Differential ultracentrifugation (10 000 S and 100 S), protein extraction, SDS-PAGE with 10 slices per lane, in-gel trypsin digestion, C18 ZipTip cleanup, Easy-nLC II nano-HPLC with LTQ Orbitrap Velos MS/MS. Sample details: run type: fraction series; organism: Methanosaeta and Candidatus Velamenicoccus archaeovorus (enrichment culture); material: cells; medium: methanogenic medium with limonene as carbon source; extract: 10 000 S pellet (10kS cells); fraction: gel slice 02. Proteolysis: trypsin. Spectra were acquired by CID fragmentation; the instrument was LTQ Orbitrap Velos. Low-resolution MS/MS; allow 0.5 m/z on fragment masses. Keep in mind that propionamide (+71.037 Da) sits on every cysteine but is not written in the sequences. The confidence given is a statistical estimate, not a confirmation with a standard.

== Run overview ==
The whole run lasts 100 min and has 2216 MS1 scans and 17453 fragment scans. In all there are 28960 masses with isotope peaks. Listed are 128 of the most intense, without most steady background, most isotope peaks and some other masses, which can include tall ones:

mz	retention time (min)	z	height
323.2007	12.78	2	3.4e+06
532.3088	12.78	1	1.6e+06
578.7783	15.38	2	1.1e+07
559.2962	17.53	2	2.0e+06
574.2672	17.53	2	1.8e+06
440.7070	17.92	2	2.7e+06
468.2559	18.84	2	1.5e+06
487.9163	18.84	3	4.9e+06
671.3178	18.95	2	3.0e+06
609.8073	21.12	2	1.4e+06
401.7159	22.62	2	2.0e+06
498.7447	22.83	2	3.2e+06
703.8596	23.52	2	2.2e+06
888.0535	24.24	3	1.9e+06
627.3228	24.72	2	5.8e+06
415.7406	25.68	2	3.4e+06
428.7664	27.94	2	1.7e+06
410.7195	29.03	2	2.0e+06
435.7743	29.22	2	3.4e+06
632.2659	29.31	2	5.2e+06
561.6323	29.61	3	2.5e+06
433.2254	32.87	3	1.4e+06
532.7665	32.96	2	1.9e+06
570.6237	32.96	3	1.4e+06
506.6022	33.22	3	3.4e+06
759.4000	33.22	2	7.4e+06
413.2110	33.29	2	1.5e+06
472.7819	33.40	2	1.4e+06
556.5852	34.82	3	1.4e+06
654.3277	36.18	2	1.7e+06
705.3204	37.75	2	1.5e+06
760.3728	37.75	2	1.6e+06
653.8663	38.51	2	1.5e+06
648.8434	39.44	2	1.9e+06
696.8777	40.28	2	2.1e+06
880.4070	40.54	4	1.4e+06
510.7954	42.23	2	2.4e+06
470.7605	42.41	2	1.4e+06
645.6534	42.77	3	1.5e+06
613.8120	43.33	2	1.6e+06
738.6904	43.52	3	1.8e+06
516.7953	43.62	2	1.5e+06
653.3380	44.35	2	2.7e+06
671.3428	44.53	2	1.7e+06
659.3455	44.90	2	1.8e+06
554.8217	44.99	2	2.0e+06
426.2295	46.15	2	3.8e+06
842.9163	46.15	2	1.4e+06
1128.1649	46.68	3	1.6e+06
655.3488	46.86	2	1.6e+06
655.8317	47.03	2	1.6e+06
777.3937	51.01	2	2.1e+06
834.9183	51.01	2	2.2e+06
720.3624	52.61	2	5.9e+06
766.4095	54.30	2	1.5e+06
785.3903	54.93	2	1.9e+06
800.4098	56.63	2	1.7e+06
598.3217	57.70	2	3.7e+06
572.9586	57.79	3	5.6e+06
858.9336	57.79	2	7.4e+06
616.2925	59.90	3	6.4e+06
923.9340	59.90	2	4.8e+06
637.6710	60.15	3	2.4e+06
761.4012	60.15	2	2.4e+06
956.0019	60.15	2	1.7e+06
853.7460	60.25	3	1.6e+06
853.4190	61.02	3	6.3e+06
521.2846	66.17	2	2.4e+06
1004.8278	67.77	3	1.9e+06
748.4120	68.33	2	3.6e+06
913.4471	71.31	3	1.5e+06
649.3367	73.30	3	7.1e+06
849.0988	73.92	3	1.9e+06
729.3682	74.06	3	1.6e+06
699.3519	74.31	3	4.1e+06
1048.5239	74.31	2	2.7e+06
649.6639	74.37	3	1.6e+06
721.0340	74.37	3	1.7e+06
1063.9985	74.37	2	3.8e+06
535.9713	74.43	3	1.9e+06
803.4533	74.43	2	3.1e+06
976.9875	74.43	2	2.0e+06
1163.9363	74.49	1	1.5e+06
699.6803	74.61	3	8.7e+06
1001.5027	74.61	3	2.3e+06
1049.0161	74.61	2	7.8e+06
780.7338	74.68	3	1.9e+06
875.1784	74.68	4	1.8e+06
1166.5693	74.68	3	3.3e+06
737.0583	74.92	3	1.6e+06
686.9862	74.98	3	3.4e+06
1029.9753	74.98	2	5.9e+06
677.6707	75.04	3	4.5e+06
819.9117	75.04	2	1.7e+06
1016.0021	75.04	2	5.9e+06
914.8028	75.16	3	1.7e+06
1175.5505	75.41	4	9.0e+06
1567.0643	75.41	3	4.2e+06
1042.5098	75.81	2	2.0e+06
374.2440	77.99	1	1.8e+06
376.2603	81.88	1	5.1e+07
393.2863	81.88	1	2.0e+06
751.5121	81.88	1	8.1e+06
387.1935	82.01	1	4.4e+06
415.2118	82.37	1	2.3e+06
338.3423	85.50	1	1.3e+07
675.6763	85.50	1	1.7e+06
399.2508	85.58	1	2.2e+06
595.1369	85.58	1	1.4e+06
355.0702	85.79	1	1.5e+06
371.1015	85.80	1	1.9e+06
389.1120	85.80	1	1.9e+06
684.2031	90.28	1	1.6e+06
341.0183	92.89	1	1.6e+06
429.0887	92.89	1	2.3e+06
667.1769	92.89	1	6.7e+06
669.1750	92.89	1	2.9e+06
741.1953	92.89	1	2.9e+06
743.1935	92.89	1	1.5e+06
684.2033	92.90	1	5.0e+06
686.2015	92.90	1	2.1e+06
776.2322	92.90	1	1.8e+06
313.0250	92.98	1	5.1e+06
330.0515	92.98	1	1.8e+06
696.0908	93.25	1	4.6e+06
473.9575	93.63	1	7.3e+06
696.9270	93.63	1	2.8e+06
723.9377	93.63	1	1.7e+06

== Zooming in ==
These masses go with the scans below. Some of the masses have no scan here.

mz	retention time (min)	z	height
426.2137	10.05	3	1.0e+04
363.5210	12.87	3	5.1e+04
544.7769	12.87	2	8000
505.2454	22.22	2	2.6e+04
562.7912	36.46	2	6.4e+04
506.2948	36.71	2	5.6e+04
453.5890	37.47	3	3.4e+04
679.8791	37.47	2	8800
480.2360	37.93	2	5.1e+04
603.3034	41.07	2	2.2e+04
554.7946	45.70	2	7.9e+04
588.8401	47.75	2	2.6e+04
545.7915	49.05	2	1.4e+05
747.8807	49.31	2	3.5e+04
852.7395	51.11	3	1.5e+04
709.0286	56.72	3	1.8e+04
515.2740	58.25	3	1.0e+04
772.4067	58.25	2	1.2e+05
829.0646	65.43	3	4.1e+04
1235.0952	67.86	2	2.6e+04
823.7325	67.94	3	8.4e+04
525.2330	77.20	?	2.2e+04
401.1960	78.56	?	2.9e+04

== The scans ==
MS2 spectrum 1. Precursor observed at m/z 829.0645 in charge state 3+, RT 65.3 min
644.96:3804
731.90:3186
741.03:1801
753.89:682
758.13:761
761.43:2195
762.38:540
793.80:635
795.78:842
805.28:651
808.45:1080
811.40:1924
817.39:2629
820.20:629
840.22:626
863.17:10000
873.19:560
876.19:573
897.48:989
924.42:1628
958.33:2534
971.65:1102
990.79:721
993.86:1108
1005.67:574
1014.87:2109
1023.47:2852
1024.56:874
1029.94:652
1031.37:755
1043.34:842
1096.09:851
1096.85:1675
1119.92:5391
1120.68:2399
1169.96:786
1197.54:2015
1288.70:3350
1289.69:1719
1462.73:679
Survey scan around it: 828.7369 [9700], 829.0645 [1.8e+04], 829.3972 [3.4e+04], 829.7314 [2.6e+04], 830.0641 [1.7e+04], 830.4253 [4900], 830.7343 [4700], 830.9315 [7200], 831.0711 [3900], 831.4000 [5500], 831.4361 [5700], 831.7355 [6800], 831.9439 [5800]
Assignment: M[Oxidation]VADASGIYVCPGYYNSSIFLK - good
Assigned peaks: 808.45 -> y7, 971.65 -> y8, 1288.70 -> y11, 644.96 -> y11^2, 1462.73 -> y12, 731.90 -> y12^2, 863.17 -> y14^2, 1119.92 -> y20^2, 761.43 -> b8, 924.42 -> b9, 1023.47 -> b10, 1197.54 -> b11, 758.13 -> b14^2, 762.38 -> b8 isotope, 1024.56 -> b10 isotope, 1289.69 -> y11 isotope

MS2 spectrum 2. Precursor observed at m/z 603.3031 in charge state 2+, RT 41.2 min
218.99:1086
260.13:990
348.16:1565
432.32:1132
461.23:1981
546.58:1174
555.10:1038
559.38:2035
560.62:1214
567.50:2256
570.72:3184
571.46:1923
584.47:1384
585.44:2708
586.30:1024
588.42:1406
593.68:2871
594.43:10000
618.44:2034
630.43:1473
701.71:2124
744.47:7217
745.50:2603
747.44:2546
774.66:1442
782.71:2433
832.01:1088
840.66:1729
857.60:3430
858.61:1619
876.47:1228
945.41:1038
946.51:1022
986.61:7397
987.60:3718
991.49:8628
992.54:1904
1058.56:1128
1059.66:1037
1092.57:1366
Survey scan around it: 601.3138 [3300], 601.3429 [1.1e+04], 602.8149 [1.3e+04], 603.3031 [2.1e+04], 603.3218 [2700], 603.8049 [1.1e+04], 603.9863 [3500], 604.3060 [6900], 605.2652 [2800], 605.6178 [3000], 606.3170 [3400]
Assignment: LTDEEWATIK - firm
Assigned peaks: 260.13 -> y2, 432.32 -> y4, 618.44 -> y5, 747.44 -> y6, 876.47 -> y7, 991.49 -> y8, 1092.57 -> y9, 588.42 -> b5, 946.51 -> b8, 594.43 -> precursor-H2O^2, 992.54 -> y8 isotope

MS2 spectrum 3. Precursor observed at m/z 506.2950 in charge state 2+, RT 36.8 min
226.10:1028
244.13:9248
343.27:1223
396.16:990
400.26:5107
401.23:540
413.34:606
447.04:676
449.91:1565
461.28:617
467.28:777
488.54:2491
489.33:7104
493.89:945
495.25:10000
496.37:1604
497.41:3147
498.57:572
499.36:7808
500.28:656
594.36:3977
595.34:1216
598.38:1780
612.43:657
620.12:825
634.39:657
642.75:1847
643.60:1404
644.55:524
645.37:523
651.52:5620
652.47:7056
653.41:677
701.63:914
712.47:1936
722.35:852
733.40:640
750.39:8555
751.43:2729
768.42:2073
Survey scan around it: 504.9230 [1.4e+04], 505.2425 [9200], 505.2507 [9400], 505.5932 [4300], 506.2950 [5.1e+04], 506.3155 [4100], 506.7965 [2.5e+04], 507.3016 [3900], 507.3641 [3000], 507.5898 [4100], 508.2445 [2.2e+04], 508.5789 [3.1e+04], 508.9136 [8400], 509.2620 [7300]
Assignment: EGLNVVGVPK - firm
Assigned peaks: 244.13 -> y2, 343.27 -> y3, 400.26 -> y4, 499.36 -> y5, 598.38 -> y6, 712.47 -> y7, 413.34 -> y8^2, 612.43 -> b6, 768.42 -> b8, 226.10 -> y2-H2O, 396.16 -> b4-H2O, 495.25 -> b5-H2O, 594.36 -> b6-H2O, 750.39 -> b8-H2O, 497.41 -> precursor-H2O^2, 401.23 -> y4 isotope, 496.37 -> b5-H2O isotope, 500.28 -> y5 isotope

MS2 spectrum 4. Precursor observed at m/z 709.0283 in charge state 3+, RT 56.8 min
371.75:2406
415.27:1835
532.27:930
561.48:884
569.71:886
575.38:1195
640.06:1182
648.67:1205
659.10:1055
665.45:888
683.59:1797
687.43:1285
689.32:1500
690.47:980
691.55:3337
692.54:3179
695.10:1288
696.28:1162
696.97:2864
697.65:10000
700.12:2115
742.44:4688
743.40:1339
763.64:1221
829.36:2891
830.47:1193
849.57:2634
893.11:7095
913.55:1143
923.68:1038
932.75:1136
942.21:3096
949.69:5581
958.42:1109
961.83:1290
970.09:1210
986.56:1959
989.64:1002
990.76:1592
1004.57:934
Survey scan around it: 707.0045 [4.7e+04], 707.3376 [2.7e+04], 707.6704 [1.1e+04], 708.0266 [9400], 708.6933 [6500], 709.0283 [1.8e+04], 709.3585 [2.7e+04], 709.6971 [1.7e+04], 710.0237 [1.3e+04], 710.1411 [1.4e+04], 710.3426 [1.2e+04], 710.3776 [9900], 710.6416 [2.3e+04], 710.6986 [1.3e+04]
Assignment: EIDEIKYIYESPIEAQGK - firm
Assigned peaks: 532.27 -> y5, 742.44 -> y7, 371.75 -> y7^2, 829.36 -> y8, 415.27 -> y8^2, 958.42 -> y9, 561.48 -> y10^2, 763.64 -> y13^2, 942.21 -> y16^2, 1004.57 -> b8, 961.83 -> b16^2, 986.56 -> b8-H2O, 640.06 -> b10-H2O^2, 743.40 -> y7 isotope, 830.47 -> y8 isotope

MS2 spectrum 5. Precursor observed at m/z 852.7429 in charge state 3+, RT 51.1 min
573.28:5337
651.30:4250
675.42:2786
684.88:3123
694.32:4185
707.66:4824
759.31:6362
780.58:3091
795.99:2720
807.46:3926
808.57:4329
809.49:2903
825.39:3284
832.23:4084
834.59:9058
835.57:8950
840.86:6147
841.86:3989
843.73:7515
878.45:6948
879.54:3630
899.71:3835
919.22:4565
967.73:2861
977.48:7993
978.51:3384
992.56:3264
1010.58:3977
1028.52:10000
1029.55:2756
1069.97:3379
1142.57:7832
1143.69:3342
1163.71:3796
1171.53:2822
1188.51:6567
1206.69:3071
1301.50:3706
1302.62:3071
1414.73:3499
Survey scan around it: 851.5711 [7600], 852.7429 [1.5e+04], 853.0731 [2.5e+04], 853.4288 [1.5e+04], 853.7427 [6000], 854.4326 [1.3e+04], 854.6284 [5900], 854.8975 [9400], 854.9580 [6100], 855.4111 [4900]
Assignment: YNYGYNQDAVLINPATGEPTAER - good
Assigned peaks: 573.28 -> y5, 759.31 -> y7, 1028.52 -> y10, 1142.57 -> y11, 684.88 -> y13^2, 1188.51 -> b10, 1301.50 -> b11, 651.30 -> b11^2, 1414.73 -> b12, 899.71 -> b16^2, 992.56 -> b18^2, 1171.53 -> b10-NH3, 1029.55 -> y10 isotope, 1143.69 -> y11 isotope, 1302.62 -> b11 isotope

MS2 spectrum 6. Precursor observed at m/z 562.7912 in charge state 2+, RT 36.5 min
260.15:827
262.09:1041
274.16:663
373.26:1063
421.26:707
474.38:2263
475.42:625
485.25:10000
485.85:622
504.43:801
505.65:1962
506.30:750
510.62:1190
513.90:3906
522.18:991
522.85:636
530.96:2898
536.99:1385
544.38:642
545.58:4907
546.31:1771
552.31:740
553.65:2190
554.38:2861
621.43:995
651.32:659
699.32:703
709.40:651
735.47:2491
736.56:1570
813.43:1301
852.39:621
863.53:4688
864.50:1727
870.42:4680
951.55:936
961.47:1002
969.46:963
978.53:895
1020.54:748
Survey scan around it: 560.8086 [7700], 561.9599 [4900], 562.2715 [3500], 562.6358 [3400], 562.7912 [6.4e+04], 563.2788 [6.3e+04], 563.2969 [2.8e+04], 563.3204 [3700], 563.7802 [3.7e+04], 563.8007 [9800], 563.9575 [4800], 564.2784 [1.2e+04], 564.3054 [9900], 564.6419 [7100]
Assignment: NM[Oxidation]QNFTLLK - firm
Assigned peaks: 260.15 -> y2, 373.26 -> y3, 474.38 -> y4, 621.43 -> y5, 735.47 -> y6, 863.53 -> y7, 262.09 -> b2, 651.32 -> b5, 978.53 -> b8, 961.47 -> b8-NH3, 553.65 -> precursor-H2O^2, 475.42 -> y4 isotope, 864.50 -> y7 isotope

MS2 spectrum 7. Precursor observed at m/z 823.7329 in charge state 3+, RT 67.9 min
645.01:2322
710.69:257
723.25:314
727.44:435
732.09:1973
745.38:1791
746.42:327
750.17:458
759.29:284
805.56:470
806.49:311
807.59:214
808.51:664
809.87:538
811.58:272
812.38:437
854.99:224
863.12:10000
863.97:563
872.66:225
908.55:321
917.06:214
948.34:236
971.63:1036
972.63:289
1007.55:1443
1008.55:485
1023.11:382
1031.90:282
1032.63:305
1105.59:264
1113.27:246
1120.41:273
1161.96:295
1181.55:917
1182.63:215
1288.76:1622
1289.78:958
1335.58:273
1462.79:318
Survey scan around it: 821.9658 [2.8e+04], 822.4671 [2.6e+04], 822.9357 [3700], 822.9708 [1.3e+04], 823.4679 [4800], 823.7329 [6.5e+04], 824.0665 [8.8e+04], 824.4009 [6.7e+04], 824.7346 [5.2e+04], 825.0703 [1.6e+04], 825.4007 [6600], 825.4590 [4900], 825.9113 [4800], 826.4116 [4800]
Compared with scan 1, this peptide measures about 15.99 Da lighter. Shared peaks include scan 1's y7, y8, y11, y11^2, y12, y12^2 and y14^2. Moved by the same mass: that scan's b8 to 745.38, b9 to 908.55, b10 to 1007.55, b11 to 1181.55.
Assignment: MVADASGIYVCPGYYNSSIFLK - good
Assigned peaks: 808.51 -> y7, 971.63 -> y8, 1288.76 -> y11, 645.01 -> y11^2, 1462.79 -> y12, 732.09 -> y12^2, 863.12 -> y14^2, 745.38 -> b8, 908.55 -> b9, 1007.55 -> b10, 1181.55 -> b11, 1335.58 -> b13, 1105.59 -> b20^2, 727.44 -> b8-H2O, 1023.11 -> b19-H2O^2, 746.42 -> b8 isotope, 972.63 -> y8 isotope, 1008.55 -> b10 isotope, 1182.63 -> b11 isotope, 1289.78 -> y11 isotope

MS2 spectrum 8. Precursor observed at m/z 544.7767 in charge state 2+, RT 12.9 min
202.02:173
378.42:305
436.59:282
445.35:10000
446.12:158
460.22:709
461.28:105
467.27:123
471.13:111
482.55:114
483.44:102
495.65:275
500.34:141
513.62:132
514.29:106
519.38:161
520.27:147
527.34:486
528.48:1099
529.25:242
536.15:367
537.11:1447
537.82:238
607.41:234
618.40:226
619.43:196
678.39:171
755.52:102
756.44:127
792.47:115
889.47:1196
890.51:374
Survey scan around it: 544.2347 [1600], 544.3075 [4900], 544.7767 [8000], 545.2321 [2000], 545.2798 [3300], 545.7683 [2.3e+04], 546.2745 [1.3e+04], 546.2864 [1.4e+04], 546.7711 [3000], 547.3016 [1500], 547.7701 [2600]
Assignment: VAYHVENTR - good
Assigned peaks: 618.40 -> y5, 378.42 -> y6^2

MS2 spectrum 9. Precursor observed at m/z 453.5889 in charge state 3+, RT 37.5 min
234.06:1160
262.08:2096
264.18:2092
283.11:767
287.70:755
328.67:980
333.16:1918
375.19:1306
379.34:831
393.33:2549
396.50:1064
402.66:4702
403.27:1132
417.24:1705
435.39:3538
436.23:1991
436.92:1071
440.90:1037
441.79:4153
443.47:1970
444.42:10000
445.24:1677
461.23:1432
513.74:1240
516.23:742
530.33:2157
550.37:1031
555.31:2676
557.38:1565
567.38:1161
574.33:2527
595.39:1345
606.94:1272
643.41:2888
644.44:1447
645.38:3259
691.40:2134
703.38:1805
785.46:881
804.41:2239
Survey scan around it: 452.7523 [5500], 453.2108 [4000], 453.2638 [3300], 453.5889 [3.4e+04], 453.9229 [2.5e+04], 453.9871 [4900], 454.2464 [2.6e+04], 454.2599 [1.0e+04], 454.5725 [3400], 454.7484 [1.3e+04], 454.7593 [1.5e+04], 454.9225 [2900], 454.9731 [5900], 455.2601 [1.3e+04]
Assignment: VKDIVTELQGEK - firm
Assigned peaks: 333.16 -> y3, 461.23 -> y4, 574.33 -> y5, 287.70 -> y5^2, 703.38 -> y6, 804.41 -> y7, 402.66 -> y7^2, 555.31 -> b5, 328.67 -> b6^2, 785.46 -> b7, 393.33 -> b7^2, 513.74 -> b9^2, 606.94 -> b11^2, 440.90 -> b8-H2O^2, 557.38 -> y10-H2O^2 or y5-NH3

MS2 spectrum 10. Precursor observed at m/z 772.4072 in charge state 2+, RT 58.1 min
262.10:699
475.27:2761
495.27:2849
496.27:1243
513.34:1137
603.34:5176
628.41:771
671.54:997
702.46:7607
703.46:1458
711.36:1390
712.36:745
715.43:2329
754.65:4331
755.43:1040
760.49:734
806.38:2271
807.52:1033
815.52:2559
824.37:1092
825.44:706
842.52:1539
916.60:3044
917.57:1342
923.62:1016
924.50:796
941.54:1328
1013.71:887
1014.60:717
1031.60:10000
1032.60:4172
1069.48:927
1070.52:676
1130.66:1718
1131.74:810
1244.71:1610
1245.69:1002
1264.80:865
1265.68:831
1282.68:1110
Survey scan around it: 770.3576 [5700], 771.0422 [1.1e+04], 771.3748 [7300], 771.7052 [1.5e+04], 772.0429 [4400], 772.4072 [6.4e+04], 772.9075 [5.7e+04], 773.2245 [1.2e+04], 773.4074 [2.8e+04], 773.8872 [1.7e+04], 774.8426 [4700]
Assignment: EGINVDTIVQNVSR - firm
Assigned peaks: 262.10 -> y2, 475.27 -> y4, 603.34 -> y5, 702.46 -> y6, 815.52 -> y7, 916.60 -> y8, 1031.60 -> y9, 1130.66 -> y10, 1244.71 -> y11, 513.34 -> b5, 628.41 -> b6, 842.52 -> b8, 941.54 -> b9, 1069.48 -> b10, 1282.68 -> b12, 495.27 -> b5-H2O, 711.36 -> b7-H2O, 824.37 -> b8-H2O, 923.62 -> b9-H2O, 703.46 -> y6 isotope, 917.57 -> y8 isotope, 1032.60 -> y9 isotope, 1070.52 -> b10 isotope, 1131.74 -> y10 isotope, 1245.69 -> y11 isotope

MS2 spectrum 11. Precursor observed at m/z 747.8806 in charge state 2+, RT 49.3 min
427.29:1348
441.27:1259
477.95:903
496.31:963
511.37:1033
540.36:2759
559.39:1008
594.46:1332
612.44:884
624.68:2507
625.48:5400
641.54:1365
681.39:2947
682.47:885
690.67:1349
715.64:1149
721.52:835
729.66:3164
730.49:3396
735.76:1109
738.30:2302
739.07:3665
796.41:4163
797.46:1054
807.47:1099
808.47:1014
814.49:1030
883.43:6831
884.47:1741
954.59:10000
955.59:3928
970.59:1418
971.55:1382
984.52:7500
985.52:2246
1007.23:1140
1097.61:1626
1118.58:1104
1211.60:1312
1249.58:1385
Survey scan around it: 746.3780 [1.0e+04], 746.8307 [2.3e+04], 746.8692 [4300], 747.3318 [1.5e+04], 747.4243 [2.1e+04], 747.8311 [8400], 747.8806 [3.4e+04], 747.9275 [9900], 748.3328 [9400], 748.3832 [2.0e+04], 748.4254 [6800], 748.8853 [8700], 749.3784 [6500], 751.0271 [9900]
Assignment: LGINLTSDGQFSSR - firm
Assigned peaks: 496.31 -> y4, 681.39 -> y6, 796.41 -> y7, 883.43 -> y8, 984.52 -> y9, 1097.61 -> y10, 1211.60 -> y11, 511.37 -> b5, 612.44 -> b6, 814.49 -> b8, 594.46 -> b6-H2O, 739.07 -> precursor-H2O^2, 884.47 -> y8 isotope, 985.52 -> y9 isotope

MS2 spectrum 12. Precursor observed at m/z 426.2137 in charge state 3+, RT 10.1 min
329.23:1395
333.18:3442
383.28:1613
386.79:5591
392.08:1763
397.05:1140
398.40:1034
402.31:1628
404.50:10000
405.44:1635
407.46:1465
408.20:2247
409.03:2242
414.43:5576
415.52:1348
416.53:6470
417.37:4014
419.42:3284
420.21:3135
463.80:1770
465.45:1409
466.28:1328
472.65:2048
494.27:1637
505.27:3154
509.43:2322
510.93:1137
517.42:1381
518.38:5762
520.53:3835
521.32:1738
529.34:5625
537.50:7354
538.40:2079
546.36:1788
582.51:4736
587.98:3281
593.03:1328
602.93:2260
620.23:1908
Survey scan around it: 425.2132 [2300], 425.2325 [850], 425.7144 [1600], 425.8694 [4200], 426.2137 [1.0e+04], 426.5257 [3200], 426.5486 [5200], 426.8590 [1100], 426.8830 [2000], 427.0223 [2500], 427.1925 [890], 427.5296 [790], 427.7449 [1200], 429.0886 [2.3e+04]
Assignment: LKDHYDTAASR - firm
Assigned peaks: 333.18 -> y3, 505.27 -> y5, 620.23 -> y6, 518.38 -> y9^2, 582.51 -> y10^2, 494.27 -> b4, 386.79 -> b6^2, 472.65 -> b8^2, 329.23 -> b5^2 or a3

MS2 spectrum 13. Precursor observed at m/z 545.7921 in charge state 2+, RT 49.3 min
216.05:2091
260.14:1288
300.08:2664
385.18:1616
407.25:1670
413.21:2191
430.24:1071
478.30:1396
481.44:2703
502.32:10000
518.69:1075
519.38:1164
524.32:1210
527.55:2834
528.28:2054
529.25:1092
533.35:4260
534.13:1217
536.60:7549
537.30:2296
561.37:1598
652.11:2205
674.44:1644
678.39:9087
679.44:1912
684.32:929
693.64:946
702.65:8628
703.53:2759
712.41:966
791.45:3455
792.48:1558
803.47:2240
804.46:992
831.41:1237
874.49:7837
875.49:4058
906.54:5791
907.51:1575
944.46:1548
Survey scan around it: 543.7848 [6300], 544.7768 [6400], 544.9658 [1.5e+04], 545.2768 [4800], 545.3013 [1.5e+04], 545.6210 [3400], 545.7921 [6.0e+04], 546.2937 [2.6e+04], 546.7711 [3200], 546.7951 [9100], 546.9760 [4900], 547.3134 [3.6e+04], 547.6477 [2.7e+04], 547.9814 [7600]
Assignment: SPDLEAAFIK - firm
Assigned peaks: 260.14 -> y2, 407.25 -> y3, 478.30 -> y4, 678.39 -> y6, 791.45 -> y7, 906.54 -> y8, 502.32 -> y9^2, 300.08 -> b3, 413.21 -> b4, 684.32 -> b7, 831.41 -> b8, 944.46 -> b9, 524.32 -> b5-H2O, 385.18 -> a4, 536.60 -> precursor-H2O^2, 679.44 -> y6 isotope, 792.48 -> y7 isotope, 907.51 -> y8 isotope

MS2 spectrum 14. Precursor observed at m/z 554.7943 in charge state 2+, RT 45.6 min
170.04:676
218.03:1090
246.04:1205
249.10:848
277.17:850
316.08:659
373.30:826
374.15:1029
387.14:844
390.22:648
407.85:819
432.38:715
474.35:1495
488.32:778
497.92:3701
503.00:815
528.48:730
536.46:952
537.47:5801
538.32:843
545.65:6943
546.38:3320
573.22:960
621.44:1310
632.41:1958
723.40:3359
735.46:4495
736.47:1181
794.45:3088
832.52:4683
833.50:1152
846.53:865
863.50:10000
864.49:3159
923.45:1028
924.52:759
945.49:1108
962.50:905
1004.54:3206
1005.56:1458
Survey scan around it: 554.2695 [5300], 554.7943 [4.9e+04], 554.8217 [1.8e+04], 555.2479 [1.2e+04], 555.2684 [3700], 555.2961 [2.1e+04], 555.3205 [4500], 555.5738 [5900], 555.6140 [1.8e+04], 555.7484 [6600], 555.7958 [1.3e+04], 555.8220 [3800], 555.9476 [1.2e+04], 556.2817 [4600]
Compared with scan 6, this peptide measures about 15.99 Da lighter. Recurring here: that scan's y3, y4, y5, y6 and y7. Moved by the same mass: scan 6's b2 to 246.04, b8 to 962.50.
Assignment: NMQNFTLLK - firm
Assigned peaks: 373.30 -> y3, 474.35 -> y4, 621.44 -> y5, 735.46 -> y6, 863.50 -> y7, 432.38 -> y7^2, 497.92 -> y8^2, 246.04 -> b2, 374.15 -> b3, 488.32 -> b4, 962.50 -> b8, 846.53 -> y7-NH3, 945.49 -> b8-NH3, 218.03 -> a2, 545.65 -> precursor-H2O^2, 736.47 -> y6 isotope, 864.49 -> y7 isotope

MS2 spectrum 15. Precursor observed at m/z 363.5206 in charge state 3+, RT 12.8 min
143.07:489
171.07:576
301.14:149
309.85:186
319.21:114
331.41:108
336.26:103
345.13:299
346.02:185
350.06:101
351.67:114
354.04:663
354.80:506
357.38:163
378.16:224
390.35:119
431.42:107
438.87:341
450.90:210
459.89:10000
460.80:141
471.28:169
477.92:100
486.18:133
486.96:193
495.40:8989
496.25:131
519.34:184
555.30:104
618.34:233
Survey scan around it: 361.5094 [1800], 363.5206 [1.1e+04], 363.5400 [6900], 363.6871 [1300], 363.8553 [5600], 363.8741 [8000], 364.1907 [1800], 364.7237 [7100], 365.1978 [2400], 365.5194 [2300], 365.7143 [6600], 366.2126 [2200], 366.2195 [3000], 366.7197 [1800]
Assignment: VAYHVENTR - firm
Assigned peaks: 618.34 -> y5, 378.16 -> y6^2, 459.89 -> y7^2, 495.40 -> y8^2, 171.07 -> b2, 450.90 -> y7-H2O^2, 143.07 -> a2

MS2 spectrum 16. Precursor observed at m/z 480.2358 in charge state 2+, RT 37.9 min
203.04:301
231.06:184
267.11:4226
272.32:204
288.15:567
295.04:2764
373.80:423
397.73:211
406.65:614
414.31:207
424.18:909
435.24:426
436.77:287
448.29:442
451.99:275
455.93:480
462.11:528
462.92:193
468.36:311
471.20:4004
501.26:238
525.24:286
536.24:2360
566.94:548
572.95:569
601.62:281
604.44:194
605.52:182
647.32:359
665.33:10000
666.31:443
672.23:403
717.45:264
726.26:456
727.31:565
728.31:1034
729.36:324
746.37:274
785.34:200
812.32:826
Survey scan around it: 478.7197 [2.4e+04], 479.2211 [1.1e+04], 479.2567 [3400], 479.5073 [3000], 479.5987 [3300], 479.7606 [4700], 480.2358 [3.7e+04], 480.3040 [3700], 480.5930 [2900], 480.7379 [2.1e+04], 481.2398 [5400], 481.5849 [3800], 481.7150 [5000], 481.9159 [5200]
Assignment: FFETM[Oxidation]LR - firm
Assigned peaks: 288.15 -> y2, 435.24 -> y3, 536.24 -> y4, 665.33 -> y5, 812.32 -> y6, 406.65 -> y6^2, 295.04 -> b2, 424.18 -> b3, 525.24 -> b4, 672.23 -> b5, 785.34 -> b6, 647.32 -> y5-H2O, 267.11 -> a2, 471.20 -> precursor-H2O^2, 666.31 -> y5 isotope

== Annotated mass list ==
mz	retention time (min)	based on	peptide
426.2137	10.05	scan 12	LKDHYDTAASR
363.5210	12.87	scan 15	VAYHVENTR
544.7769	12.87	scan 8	VAYHVENTR
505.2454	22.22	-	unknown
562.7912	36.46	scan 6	NM[Oxidation]QNFTLLK
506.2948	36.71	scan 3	EGLNVVGVPK
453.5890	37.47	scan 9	VKDIVTELQGEK
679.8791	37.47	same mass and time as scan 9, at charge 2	VKDIVTELQGEK
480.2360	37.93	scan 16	FFETM[Oxidation]LR
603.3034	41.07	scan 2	LTDEEWATIK
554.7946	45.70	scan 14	NMQNFTLLK
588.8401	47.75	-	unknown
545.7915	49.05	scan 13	SPDLEAAFIK
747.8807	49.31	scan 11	LGINLTSDGQFSSR
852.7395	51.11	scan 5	YNYGYNQDAVLINPATGEPTAER
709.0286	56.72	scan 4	EIDEIKYIYESPIEAQGK
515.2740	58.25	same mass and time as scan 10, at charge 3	EGINVDTIVQNVSR
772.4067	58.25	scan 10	EGINVDTIVQNVSR
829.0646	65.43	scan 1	M[Oxidation]VADASGIYVCPGYYNSSIFLK
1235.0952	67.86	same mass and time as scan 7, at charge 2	MVADASGIYVCPGYYNSSIFLK
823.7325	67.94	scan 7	MVADASGIYVCPGYYNSSIFLK
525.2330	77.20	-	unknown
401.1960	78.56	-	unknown